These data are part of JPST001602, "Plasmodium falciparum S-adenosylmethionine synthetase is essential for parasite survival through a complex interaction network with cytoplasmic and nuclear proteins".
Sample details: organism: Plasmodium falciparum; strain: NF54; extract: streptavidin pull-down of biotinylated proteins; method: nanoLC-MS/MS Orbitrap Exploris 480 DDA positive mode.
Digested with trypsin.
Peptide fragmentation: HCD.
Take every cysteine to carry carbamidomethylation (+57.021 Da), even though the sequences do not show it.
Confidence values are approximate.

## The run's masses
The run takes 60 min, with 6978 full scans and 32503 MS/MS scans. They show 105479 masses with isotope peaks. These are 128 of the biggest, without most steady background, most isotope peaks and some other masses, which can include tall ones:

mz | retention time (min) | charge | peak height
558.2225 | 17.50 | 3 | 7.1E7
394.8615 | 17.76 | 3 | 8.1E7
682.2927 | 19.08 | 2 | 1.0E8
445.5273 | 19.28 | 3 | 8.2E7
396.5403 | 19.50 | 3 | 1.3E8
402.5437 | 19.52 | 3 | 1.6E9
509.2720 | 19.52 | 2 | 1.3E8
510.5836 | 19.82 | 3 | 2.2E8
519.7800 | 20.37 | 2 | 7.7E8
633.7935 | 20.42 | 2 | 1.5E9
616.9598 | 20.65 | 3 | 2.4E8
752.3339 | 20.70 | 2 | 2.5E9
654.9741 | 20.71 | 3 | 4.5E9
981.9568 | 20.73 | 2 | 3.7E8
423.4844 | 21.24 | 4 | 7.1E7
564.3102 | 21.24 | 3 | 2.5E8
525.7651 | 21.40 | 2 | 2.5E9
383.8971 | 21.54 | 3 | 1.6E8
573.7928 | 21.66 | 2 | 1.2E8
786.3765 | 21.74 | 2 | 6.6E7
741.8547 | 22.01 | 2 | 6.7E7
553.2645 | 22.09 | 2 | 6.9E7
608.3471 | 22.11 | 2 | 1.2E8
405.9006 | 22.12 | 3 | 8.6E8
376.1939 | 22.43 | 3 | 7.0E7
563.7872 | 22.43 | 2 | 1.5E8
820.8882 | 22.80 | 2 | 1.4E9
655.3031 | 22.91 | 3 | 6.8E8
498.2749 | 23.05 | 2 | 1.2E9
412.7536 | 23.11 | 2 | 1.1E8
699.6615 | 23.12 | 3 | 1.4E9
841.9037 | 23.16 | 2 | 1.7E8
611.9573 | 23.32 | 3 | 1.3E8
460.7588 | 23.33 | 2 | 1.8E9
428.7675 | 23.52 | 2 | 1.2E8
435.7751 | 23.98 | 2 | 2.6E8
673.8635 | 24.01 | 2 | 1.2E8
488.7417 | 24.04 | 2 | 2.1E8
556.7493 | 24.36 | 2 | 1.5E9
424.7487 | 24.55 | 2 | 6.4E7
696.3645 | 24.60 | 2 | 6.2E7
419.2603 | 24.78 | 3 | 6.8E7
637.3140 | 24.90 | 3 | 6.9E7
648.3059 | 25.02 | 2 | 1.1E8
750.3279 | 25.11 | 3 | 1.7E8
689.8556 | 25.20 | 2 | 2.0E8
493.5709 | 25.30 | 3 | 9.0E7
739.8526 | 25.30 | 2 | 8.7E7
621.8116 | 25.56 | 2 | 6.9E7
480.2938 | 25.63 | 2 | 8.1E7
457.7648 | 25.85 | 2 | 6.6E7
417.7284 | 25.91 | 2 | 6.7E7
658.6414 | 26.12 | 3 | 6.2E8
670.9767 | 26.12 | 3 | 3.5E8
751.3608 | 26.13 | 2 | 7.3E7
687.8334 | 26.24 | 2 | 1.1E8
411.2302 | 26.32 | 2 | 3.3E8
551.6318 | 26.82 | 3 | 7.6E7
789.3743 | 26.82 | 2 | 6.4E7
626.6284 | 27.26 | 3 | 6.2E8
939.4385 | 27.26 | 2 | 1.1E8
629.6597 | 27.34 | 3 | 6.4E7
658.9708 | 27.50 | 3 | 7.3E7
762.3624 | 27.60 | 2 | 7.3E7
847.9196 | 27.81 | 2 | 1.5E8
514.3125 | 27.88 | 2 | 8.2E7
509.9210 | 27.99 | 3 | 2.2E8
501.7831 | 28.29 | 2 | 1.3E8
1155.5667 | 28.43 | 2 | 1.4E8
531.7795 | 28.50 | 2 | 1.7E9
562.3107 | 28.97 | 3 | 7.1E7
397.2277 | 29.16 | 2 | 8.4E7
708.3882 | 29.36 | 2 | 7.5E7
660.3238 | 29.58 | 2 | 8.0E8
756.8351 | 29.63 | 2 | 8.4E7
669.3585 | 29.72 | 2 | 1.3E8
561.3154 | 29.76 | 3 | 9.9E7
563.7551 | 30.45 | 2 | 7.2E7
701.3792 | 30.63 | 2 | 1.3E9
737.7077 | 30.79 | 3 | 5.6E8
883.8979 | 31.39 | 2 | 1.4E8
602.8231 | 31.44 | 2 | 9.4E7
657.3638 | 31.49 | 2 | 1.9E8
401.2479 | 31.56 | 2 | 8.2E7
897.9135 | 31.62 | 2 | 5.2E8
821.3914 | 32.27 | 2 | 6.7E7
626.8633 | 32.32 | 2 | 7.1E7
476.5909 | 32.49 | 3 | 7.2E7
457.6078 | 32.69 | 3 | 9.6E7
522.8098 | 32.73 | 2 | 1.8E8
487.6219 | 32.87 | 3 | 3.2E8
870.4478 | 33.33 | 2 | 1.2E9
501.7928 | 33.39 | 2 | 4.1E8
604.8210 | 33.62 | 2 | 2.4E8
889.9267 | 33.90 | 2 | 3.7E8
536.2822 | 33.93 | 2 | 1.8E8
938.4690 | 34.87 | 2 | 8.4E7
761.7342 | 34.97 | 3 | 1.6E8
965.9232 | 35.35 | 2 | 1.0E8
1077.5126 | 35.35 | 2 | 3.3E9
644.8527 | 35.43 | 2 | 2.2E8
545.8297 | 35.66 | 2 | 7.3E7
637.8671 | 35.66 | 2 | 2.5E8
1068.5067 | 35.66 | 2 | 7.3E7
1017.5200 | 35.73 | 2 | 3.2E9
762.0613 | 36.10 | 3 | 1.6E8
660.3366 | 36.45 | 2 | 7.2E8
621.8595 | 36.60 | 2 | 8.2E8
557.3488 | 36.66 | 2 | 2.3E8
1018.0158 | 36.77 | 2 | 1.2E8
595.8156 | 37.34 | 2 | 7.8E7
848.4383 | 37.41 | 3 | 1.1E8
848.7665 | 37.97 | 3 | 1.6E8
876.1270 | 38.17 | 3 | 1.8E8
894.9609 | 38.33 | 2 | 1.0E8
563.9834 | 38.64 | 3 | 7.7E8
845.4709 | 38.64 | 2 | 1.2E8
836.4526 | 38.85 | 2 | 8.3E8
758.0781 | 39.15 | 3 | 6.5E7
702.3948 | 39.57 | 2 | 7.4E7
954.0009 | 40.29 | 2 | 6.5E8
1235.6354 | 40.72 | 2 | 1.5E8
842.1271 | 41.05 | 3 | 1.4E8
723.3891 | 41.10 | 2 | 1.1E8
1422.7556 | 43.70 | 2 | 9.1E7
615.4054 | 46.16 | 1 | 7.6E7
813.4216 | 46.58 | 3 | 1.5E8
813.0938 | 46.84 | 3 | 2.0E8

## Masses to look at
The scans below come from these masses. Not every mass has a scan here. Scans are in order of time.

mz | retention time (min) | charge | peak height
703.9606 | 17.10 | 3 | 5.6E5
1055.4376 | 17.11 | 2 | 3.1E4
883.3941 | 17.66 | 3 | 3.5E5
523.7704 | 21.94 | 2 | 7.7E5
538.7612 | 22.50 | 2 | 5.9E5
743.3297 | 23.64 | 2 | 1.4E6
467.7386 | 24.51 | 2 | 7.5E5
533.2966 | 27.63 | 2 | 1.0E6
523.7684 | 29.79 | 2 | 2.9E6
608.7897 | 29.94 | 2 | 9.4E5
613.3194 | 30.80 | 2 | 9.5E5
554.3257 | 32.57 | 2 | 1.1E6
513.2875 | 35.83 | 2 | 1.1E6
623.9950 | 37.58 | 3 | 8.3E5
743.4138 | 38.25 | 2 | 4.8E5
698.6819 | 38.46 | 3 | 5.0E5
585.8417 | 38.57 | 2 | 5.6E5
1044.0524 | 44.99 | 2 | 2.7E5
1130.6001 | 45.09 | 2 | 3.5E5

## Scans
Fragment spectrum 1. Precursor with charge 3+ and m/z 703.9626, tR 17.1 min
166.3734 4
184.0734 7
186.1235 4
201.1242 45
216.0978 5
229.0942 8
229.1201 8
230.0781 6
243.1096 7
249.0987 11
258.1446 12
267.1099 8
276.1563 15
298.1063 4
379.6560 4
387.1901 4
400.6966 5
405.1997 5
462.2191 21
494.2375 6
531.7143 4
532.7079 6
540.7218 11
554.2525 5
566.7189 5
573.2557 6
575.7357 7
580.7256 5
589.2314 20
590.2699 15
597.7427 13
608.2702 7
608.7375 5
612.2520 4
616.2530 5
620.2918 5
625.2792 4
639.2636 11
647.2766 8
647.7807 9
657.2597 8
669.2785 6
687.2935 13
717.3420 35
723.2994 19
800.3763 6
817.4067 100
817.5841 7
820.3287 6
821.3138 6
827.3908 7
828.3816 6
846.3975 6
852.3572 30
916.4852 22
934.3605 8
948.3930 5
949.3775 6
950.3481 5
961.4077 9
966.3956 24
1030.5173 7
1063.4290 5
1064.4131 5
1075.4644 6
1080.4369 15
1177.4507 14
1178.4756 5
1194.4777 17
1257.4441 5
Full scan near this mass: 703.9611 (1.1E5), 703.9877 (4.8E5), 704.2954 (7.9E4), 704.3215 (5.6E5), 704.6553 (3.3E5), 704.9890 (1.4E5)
Sequence: EHFENYNTNDEPNTEEK, probability 0.99
Peak labels: 276.16 = y2; 405.20 = y3; 620.29 = y5; 717.34 = y6; 846.40 = y7; 961.41 = y8; 1075.46 = y9; 267.11 = b2; 657.26 = b5; 820.33 = b6; 934.36 = b7; 258.14 = y2-H2O; 387.19 = y3-H2O; 828.38 = y7-H2O; 249.10 = b2-H2O; 639.26 = b5-H2O; 566.72 = b9-NH3++
Likely interfering peptide: DIQHNDENNNVINQGEEK (3+), giving 229.12 = b2; 462.22 = y4; 494.24 = b4; 817.41 = y7; 852.36 = b7; 966.40 = b8; 1030.52 = y9; 1080.44 = b9; 1194.48 = b10

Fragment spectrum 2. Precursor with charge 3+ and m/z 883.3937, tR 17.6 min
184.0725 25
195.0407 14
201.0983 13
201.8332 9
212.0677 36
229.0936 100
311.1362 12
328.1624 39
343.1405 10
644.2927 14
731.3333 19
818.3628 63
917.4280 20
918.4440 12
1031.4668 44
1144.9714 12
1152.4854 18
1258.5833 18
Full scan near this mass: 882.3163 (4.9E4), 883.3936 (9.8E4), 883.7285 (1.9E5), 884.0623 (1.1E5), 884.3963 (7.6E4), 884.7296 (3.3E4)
Sequence: NNVSYQNNNNNNNINVSSSNHMR, probability 0.90
Peak labels: 644.29 = y5; 731.33 = y6; 818.36 = y7; 917.43 = y8; 1031.47 = y9; 1258.58 = y11; 229.09 = b2; 328.16 = b3; 1152.49 = y20-NH3++; 212.07 = b2-NH3; 311.14 = b3-NH3; 201.10 = a2

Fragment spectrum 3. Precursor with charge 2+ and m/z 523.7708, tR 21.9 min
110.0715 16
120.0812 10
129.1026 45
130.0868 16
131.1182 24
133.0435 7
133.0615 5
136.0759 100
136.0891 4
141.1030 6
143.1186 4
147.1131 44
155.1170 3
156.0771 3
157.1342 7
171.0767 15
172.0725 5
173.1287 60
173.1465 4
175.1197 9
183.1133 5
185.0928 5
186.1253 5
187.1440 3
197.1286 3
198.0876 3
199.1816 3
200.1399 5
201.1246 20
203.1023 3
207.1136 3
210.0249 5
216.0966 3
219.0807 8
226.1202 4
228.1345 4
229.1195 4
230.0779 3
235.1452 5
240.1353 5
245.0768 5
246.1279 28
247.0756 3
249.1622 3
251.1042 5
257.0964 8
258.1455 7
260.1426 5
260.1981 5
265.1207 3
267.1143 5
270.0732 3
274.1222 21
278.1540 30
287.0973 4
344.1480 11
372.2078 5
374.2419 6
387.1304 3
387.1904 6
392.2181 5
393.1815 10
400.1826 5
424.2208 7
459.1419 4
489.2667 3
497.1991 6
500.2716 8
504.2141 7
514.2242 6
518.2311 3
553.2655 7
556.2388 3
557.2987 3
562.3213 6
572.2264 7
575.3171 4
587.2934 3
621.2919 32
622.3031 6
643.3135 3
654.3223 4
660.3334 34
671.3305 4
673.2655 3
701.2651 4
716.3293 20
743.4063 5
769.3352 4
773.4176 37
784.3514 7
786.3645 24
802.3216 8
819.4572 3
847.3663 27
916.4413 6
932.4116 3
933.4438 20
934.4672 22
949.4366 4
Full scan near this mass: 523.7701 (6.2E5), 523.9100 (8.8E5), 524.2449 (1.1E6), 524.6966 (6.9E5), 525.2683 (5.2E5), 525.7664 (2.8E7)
Sequence: ICIGNDNIK, probability 0.99
Peak labels: 147.11 = y1; 260.20 = y2; 374.24 = y3; 489.27 = y4; 660.33 = y6; 773.42 = y7; 933.44 = y8; 274.12 = b2; 129.10 = y1-H2O; 130.09 = y1-NH3; 643.31 = y6-NH3; 769.34 = b7-H2O; 246.13 = a2; 287.10 = int. GND; 400.18 = int. IGND; 133.04 = immonium C(cam)

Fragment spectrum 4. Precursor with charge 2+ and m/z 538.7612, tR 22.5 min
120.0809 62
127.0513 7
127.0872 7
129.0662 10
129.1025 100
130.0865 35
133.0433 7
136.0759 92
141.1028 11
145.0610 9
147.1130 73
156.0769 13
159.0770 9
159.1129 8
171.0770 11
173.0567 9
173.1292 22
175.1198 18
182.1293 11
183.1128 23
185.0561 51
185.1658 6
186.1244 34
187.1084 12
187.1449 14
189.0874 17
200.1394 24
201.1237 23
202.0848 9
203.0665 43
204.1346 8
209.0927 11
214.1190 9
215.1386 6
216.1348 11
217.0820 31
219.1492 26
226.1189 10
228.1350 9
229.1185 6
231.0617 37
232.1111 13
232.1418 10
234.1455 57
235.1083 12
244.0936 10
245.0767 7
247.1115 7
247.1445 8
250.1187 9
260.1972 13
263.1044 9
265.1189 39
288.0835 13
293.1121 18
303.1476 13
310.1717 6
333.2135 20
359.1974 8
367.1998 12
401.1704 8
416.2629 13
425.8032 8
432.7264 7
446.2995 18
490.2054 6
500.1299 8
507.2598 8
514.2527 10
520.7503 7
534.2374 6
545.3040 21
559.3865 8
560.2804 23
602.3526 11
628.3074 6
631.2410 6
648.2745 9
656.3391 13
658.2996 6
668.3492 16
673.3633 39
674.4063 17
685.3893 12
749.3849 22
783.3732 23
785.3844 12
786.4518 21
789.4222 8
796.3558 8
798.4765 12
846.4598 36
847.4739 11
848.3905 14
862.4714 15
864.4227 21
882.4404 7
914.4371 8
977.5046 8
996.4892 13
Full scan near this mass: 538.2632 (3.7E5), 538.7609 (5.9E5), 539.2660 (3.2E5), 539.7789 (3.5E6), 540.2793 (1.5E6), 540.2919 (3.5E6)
Sequence: DDGDDILVSK, probability 0.99
Peak labels: 147.11 = y1; 234.15 = y2; 333.21 = y3; 446.30 = y4; 559.39 = y5; 674.41 = y6; 846.46 = y8; 231.06 = b2; 288.08 = b3; 129.10 = y1-H2O; 130.09 = y1-NH3; 216.13 = y2-H2O; 500.13 = b5-H2O; 203.07 = a2; 401.17 = int. GDDI

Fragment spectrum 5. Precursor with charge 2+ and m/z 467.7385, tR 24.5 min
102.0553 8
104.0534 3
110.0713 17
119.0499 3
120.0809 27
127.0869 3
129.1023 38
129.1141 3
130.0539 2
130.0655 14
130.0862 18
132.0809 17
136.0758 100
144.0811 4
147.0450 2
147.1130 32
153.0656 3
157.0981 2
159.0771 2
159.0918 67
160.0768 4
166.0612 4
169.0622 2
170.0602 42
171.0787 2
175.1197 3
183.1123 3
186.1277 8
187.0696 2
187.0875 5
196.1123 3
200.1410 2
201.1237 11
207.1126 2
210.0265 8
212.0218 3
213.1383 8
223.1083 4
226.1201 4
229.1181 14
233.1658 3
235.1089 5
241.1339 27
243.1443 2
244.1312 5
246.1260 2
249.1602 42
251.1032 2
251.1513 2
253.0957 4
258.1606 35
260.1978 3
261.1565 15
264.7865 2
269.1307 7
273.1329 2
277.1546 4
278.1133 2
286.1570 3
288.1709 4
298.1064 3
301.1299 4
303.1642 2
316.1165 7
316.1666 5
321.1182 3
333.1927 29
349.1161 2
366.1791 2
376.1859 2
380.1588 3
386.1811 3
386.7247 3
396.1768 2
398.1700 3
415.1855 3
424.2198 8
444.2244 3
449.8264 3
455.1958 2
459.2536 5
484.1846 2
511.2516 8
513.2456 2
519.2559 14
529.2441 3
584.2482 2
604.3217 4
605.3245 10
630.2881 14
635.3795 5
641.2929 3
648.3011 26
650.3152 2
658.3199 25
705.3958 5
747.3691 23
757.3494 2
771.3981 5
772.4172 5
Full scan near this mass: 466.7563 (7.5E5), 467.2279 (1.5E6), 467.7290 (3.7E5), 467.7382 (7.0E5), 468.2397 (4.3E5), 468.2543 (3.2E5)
Sequence: YIFSYNK, probability 0.99
Peak labels: 147.11 = y1; 261.16 = y2; 658.32 = y5; 771.40 = y6; 277.15 = b2; 424.22 = b3; 511.25 = b4; 129.10 = y1-H2O; 130.09 = y1-NH3; 243.14 = y2-H2O; 244.13 = y2-NH3; 641.29 = y5-NH3; 249.16 = a2; 380.16 = int. FSY-H2O; 398.17 = int. FSY; 120.08 = immonium F; 136.08 = immonium Y

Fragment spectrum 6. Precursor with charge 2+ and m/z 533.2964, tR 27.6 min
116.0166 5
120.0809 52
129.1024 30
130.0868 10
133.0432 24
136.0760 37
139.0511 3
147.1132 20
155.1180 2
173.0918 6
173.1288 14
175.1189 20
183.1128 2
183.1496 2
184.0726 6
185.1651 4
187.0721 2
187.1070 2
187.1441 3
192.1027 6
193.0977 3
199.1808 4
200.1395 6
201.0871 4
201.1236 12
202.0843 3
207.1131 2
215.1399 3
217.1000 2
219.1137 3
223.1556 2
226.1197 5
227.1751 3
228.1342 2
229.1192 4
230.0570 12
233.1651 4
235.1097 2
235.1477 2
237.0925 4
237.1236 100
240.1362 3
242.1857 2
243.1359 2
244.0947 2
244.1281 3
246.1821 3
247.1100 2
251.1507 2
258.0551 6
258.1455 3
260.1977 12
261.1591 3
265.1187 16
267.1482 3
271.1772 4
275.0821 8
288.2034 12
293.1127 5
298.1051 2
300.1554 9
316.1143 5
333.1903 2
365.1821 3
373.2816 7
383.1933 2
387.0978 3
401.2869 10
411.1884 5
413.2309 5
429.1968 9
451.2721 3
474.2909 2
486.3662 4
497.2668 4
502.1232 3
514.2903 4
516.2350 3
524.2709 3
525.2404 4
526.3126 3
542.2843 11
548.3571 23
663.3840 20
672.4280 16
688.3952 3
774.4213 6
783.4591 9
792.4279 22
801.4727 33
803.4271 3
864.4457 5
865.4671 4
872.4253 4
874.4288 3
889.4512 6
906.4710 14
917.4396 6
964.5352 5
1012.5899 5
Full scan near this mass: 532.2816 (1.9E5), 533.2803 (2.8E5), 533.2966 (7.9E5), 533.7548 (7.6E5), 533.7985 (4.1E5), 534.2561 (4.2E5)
Sequence: TYEGELLIK, probability 0.99
Peak labels: 147.11 = y1; 260.20 = y2; 373.28 = y3; 486.37 = y4; 672.43 = y6; 801.47 = y7; 964.54 = y8; 265.12 = b2; 129.10 = y1-H2O; 130.09 = y1-NH3; 242.19 = y2-H2O; 783.46 = y7-H2O; 247.11 = b2-H2O; 237.12 = a2; 298.11 = int. EGE-H2O; 300.16 = int. GEL; 316.11 = int. EGE; 429.20 = int. EGEL; 136.08 = immonium Y
Likely interfering peptide: CNEDFLLR (2+), giving 175.12 = y1; 275.08 = b2; 288.20 = y2; 401.29 = y3; 548.36 = y4; 663.38 = y5; 792.43 = y6; 906.47 = y7

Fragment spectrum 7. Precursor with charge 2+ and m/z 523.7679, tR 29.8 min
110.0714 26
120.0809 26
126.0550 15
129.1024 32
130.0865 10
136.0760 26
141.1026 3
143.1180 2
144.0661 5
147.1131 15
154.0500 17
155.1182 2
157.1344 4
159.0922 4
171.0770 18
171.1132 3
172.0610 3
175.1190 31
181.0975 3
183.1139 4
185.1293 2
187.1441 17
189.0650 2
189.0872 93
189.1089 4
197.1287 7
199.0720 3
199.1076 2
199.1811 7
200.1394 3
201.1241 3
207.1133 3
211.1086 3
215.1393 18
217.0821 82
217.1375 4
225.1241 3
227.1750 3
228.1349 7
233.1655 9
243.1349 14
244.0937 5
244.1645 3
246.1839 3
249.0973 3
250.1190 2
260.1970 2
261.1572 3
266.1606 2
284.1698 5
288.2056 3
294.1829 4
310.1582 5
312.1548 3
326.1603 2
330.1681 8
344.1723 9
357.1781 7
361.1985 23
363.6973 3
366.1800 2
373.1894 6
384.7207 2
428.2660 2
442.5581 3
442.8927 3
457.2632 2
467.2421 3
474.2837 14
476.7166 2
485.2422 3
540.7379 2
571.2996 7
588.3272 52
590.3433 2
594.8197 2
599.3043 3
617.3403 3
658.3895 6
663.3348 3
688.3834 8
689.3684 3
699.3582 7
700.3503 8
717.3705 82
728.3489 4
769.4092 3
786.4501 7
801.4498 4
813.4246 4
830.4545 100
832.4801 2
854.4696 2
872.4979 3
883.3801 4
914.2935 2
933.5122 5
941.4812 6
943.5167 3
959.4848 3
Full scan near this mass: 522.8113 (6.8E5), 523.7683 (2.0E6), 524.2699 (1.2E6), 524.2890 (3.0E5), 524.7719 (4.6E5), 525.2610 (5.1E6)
Sequence: SELENLWR, probability 0.99
Peak labels: 175.12 = y1; 361.20 = y2; 474.28 = y3; 588.33 = y4; 717.37 = y5; 830.45 = y6; 217.08 = b2; 330.17 = b3; 344.17 = y2-NH3; 457.26 = y3-NH3; 571.30 = y4-NH3; 699.36 = y5-H2O; 700.35 = y5-NH3; 813.42 = y6-NH3; 941.48 = y7-H2O; 199.07 = b2-H2O; 312.15 = b3-H2O; 189.09 = a2; 200.14 = int. NL-CO; 215.14 = int. EL-CO; 225.12 = int. EL-H2O; 228.13 = int. NL; 243.13 = int. EL; 244.09 = int. EN; 357.18 = int. LEN; 159.09 = immonium W

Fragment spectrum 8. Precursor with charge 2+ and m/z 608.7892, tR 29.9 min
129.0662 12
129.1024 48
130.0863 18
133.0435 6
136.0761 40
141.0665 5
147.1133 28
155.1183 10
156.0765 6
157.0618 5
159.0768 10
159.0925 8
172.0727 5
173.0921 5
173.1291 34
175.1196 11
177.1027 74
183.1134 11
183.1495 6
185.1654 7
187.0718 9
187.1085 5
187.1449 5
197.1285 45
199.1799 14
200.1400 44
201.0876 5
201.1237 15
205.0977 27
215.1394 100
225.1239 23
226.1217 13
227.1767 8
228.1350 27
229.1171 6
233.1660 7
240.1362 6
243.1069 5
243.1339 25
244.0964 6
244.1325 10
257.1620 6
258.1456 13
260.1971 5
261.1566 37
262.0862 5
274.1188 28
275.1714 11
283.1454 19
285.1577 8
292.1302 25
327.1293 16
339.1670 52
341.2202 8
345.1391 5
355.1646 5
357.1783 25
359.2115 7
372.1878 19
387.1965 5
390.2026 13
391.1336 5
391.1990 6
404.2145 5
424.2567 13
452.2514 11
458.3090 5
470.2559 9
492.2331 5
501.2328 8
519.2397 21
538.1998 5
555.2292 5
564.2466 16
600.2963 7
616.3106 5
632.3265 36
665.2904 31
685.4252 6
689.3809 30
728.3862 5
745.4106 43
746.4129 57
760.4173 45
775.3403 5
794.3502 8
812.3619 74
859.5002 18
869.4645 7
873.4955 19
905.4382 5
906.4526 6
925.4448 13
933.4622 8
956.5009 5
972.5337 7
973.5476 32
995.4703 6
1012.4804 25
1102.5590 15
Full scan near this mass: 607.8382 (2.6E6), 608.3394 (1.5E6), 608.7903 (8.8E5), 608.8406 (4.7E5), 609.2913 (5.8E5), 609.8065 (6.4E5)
Sequence: GFSIFTCEQK, probability 0.99
Peak labels: 147.11 = y1; 275.17 = y2; 404.21 = y3; 564.25 = y4; 665.29 = y5; 812.36 = y6; 925.44 = y7; 1012.48 = y8; 205.10 = b2; 292.13 = b3; 129.10 = y1-H2O; 130.09 = y1-NH3; 257.16 = y2-H2O; 258.15 = y2-NH3; 794.35 = y6-H2O; 274.12 = b3-H2O; 177.10 = a2; 538.20 = int. FTCE; 133.04 = immonium C(cam)
Likely interfering peptide: EINILLEENK (2+), giving 243.13 = b2; 261.16 = y2; 357.18 = b3; 519.24 = y4; 632.33 = y5; 745.41 = y6; 972.53 = y8

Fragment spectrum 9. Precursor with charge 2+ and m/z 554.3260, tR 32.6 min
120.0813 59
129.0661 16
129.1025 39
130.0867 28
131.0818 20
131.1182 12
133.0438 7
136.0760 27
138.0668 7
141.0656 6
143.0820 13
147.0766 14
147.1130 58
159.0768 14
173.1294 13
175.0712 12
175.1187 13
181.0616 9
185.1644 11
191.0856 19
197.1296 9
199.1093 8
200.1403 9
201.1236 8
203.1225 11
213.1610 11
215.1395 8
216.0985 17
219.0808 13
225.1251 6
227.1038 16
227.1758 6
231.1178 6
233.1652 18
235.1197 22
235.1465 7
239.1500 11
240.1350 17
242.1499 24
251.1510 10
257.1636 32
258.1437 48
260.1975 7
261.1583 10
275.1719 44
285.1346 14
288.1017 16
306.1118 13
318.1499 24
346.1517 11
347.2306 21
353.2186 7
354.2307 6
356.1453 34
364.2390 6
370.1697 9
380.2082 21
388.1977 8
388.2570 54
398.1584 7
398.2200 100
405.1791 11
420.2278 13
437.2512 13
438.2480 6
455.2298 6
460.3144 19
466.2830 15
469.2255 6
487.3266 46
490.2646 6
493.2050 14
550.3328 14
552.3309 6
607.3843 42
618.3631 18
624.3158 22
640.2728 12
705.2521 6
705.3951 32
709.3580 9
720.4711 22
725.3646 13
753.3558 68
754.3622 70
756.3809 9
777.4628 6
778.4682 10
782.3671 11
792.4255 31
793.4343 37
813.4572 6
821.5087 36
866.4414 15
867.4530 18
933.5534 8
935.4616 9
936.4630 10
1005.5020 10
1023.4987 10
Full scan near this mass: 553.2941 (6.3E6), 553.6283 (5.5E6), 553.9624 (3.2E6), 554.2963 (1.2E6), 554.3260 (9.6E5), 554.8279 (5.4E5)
Sequence: ASQTIFLSLK, probability 0.99
Peak labels: 147.11 = y1; 260.20 = y2; 347.23 = y3; 460.31 = y4; 607.38 = y5; 720.47 = y6; 821.51 = y7; 159.08 = b2; 129.10 = y1-H2O; 130.09 = y1-NH3; 466.28 = y8-H2O++; 141.07 = b2-H2O; 370.17 = b4-H2O; 131.08 = a2; 120.08 = immonium F
Likely interfering peptide: LFHPEEISSMVLQK (3+), giving 261.16 = b2; 275.17 = y2; 388.26 = y3; 398.22 = b3; 487.33 = y4; 618.36 = y5; 624.32 = b5; 705.40 = y6; 753.36 = b6; 792.43 = y7; 866.44 = b7

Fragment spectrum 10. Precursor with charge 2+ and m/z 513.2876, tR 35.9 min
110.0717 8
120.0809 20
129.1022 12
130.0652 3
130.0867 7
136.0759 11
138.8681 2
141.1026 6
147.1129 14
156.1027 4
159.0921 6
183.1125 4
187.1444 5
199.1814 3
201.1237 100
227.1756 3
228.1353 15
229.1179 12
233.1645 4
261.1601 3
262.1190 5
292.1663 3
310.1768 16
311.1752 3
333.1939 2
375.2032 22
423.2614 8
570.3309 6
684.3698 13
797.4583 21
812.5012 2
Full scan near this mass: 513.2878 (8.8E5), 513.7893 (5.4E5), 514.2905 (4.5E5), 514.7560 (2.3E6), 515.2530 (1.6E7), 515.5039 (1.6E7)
Sequence: DIINFIYK, probability 0.99
Peak labels: 147.11 = y1; 310.18 = y2; 423.26 = y3; 570.33 = y4; 684.37 = y5; 797.46 = y6; 229.12 = b2; 129.10 = y1-H2O; 130.09 = y1-NH3; 292.17 = y2-H2O; 201.12 = a2; 199.18 = int. II-CO; 227.18 = int. II; 228.14 = int. IN; 233.16 = int. FI-CO; 261.16 = int. FI; 262.12 = int. NF; 375.20 = int. INF; 120.08 = immonium F; 136.08 = immonium Y

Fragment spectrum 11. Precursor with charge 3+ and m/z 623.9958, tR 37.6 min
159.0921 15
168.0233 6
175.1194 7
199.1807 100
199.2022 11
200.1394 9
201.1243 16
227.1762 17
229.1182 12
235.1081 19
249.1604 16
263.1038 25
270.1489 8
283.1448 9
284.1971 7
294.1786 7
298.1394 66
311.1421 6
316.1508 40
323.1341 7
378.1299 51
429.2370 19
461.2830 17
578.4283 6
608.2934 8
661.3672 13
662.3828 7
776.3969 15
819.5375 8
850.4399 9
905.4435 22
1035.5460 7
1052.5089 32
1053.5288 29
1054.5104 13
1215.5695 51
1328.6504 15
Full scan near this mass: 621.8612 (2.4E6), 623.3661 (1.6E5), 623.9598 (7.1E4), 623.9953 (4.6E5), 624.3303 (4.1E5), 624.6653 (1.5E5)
Sequence: LIDSLIYFEDAEWKK, probability 0.99
Peak labels: 461.28 = y3; 661.37 = y5; 776.40 = y6; 905.44 = y7; 1052.51 = y8; 1215.57 = y9; 608.29 = y9++; 1328.65 = y10; 227.18 = b2; 429.24 = b4; 199.18 = a2; 201.12 = int. SL; 229.12 = int. ID; 283.14 = int. YF-CO; 298.14 = int. IDS-H2O; 311.14 = int. YF; 316.15 = int. IDS; 159.09 = immonium W

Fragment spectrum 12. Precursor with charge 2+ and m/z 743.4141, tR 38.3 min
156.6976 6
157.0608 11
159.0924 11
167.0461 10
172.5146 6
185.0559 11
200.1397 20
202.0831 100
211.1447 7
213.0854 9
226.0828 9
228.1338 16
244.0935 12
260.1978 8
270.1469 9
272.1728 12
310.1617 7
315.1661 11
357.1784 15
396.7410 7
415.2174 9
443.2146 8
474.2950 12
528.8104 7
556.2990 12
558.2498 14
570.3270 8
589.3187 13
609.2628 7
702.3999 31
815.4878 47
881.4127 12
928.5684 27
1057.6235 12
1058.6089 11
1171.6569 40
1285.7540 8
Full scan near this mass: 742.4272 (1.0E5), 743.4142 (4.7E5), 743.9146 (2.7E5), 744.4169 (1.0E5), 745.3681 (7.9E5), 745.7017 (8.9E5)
Sequence: SNINEIIIDDVIK, probability 0.99
Peak labels: 260.20 = y2; 474.30 = y4; 589.32 = y5; 702.40 = y6; 815.49 = y7; 928.57 = y8; 1057.62 = y9; 1171.66 = y10; 202.08 = b2; 315.17 = b3; 558.25 = b5; 185.06 = b2-NH3; 200.14 = int. NI-CO; 226.08 = int. NE-H2O; 228.13 = int. NI; 244.09 = int. NE; 357.18 = int. INE; 443.21 = int. IDDV

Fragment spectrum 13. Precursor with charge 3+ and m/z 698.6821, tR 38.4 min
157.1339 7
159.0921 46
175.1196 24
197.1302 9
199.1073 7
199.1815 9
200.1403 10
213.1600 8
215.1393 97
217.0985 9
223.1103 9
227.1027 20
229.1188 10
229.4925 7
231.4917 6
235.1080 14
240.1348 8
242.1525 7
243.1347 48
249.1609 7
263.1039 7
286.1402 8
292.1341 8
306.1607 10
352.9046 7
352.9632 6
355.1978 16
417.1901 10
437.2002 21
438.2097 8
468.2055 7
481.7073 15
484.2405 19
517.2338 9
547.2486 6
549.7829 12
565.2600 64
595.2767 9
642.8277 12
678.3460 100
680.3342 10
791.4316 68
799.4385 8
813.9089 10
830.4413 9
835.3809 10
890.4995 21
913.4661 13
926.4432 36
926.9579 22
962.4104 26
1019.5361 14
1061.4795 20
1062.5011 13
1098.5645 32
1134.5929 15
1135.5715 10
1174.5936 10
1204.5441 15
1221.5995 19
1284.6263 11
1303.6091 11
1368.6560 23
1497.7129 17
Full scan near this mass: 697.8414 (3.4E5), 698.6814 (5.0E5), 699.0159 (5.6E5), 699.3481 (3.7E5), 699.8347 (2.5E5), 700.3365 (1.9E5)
Sequence: LEPEKEFSDEVLLQMMR, probability 0.99
Peak labels: 175.12 = y1; 306.16 = y2; 437.20 = y3; 565.26 = y4; 678.35 = y5; 791.43 = y6; 890.50 = y7; 1019.54 = y8; 1221.60 = y10; 1368.66 = y11; 1497.71 = y12; 243.13 = b2; 1204.54 = b10; 1303.61 = b11; 547.25 = y4-H2O; 215.14 = a2; 199.11 = int. EP-CO; 213.16 = int. VL; 217.10 = int. FS-H2O; 227.10 = int. EP; 229.12 = int. EV; 235.11 = int. FS; 242.15 = int. LQ; 355.20 = int. PEK; 484.24 = int. EPEK

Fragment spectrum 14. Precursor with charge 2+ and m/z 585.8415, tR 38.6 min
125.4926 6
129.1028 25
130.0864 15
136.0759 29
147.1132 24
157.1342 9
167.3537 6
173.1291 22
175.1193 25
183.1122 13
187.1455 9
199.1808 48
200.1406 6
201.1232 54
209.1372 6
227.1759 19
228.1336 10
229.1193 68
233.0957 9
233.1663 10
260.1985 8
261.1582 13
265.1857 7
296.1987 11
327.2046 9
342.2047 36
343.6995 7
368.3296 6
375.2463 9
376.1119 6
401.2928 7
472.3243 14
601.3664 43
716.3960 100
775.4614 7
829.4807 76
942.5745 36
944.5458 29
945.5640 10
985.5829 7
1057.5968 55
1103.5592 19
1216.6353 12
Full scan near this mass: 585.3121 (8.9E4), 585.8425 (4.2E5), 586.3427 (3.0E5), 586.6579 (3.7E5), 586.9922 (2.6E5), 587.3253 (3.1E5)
Sequence: IDILDEALLR, probability 0.50; IDLIDEALLR, probability 0.50
Mass alone cannot separate the I and L versions.
Peak labels (best match): 175.12 = y1; 401.29 = y3; 472.32 = y4; 601.37 = y5; 716.40 = y6; 829.48 = y7; 942.57 = y8; 1057.60 = y9; 229.12 = b2; 342.20 = b3; 201.12 = a2; 199.18 = int. IL-CO; 227.18 = int. IL

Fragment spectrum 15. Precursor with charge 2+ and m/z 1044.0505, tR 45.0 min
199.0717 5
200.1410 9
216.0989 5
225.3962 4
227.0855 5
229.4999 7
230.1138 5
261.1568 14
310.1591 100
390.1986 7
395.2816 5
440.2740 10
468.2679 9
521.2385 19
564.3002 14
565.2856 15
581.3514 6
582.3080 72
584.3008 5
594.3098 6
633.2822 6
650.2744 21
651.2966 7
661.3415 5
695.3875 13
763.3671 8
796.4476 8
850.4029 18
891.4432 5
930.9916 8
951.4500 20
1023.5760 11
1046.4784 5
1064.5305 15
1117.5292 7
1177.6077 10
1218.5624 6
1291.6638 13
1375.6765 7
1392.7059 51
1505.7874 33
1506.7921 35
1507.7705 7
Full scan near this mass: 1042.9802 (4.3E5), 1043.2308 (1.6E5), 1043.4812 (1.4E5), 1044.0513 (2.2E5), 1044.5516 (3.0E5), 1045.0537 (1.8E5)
Sequence: NLK[Biotin]ITNLLTSIEMENK, probability 0.90
Peak labels: 261.16 = y2; 390.20 = y3; 521.24 = y4; 650.27 = y5; 763.37 = y6; 850.40 = y7; 951.45 = y8; 1064.53 = y9; 1177.61 = y10; 1291.66 = y11; 1392.71 = y12; 1505.79 = y13; 582.31 = b3; 695.39 = b4; 796.45 = b5; 1023.58 = b7; 1375.68 = y12-NH3; 564.30 = b3-H2O; 565.29 = b3-NH3; 200.14 = a2; 216.10 = int. TN; 468.27 = int. LK[Biotin]; 581.35 = int. LK[Biotin]I; 1506.79 = y13 isotope

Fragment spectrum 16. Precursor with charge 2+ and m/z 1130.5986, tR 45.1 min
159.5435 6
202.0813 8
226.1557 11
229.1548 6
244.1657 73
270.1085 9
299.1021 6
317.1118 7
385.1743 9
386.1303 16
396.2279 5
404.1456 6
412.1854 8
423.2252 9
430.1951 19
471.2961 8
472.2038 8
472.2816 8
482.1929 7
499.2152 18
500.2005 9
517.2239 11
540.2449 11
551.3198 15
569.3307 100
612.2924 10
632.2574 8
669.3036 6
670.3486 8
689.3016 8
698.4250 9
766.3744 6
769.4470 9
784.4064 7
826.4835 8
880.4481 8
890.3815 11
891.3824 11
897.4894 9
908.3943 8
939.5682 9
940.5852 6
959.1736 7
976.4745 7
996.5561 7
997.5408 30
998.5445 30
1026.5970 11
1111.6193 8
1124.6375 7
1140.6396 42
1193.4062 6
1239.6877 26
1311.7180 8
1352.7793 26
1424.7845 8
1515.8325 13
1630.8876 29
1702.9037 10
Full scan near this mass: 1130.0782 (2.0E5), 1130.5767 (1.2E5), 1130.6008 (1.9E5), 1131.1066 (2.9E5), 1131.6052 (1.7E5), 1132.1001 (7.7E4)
Sequence: LSDNSIDYLVNSLQNLNIPK, probability 0.99
Peak labels: 244.17 = y2; 471.30 = y4; 698.43 = y6; 826.48 = y7; 939.57 = y8; 1026.60 = y9; 1140.64 = y10; 1239.69 = y11; 1352.78 = y12; 1515.83 = y13; 1630.89 = y14; 430.20 = b4; 517.22 = b5; 908.39 = b8; 226.16 = y2-H2O; 412.19 = b4-H2O; 499.22 = b5-H2O; 500.20 = b5-NH3; 612.29 = b6-H2O; 890.38 = b8-H2O; 891.38 = b8-NH3; 202.08 = int. NS; 299.10 = int. SDN-H2O; 317.11 = int. SDN; 404.15 = int. SDNS

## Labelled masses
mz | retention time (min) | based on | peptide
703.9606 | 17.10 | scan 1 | EHFENYNTNDEPNTEEK
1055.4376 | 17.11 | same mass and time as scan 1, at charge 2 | EHFENYNTNDEPNTEEK
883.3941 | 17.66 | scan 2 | NNVSYQNNNNNNNINVSSSNHMR
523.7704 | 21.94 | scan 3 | ICIGNDNIK
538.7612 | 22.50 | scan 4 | DDGDDILVSK
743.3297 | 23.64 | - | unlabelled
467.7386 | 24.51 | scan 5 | YIFSYNK
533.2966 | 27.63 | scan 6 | TYEGELLIK
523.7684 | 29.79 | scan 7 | SELENLWR
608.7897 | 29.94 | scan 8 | GFSIFTCEQK
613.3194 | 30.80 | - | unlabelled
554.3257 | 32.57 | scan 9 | ASQTIFLSLK
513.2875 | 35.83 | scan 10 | DIINFIYK
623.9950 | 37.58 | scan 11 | LIDSLIYFEDAEWKK
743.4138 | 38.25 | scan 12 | SNINEIIIDDVIK
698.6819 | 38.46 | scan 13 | LEPEKEFSDEVLLQMMR
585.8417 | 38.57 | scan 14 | IDILDEALLR (I or L uncertain)
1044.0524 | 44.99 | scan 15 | NLK[Biotin]ITNLLTSIEMENK
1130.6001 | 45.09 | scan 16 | LSDNSIDYLVNSLQNLNIPK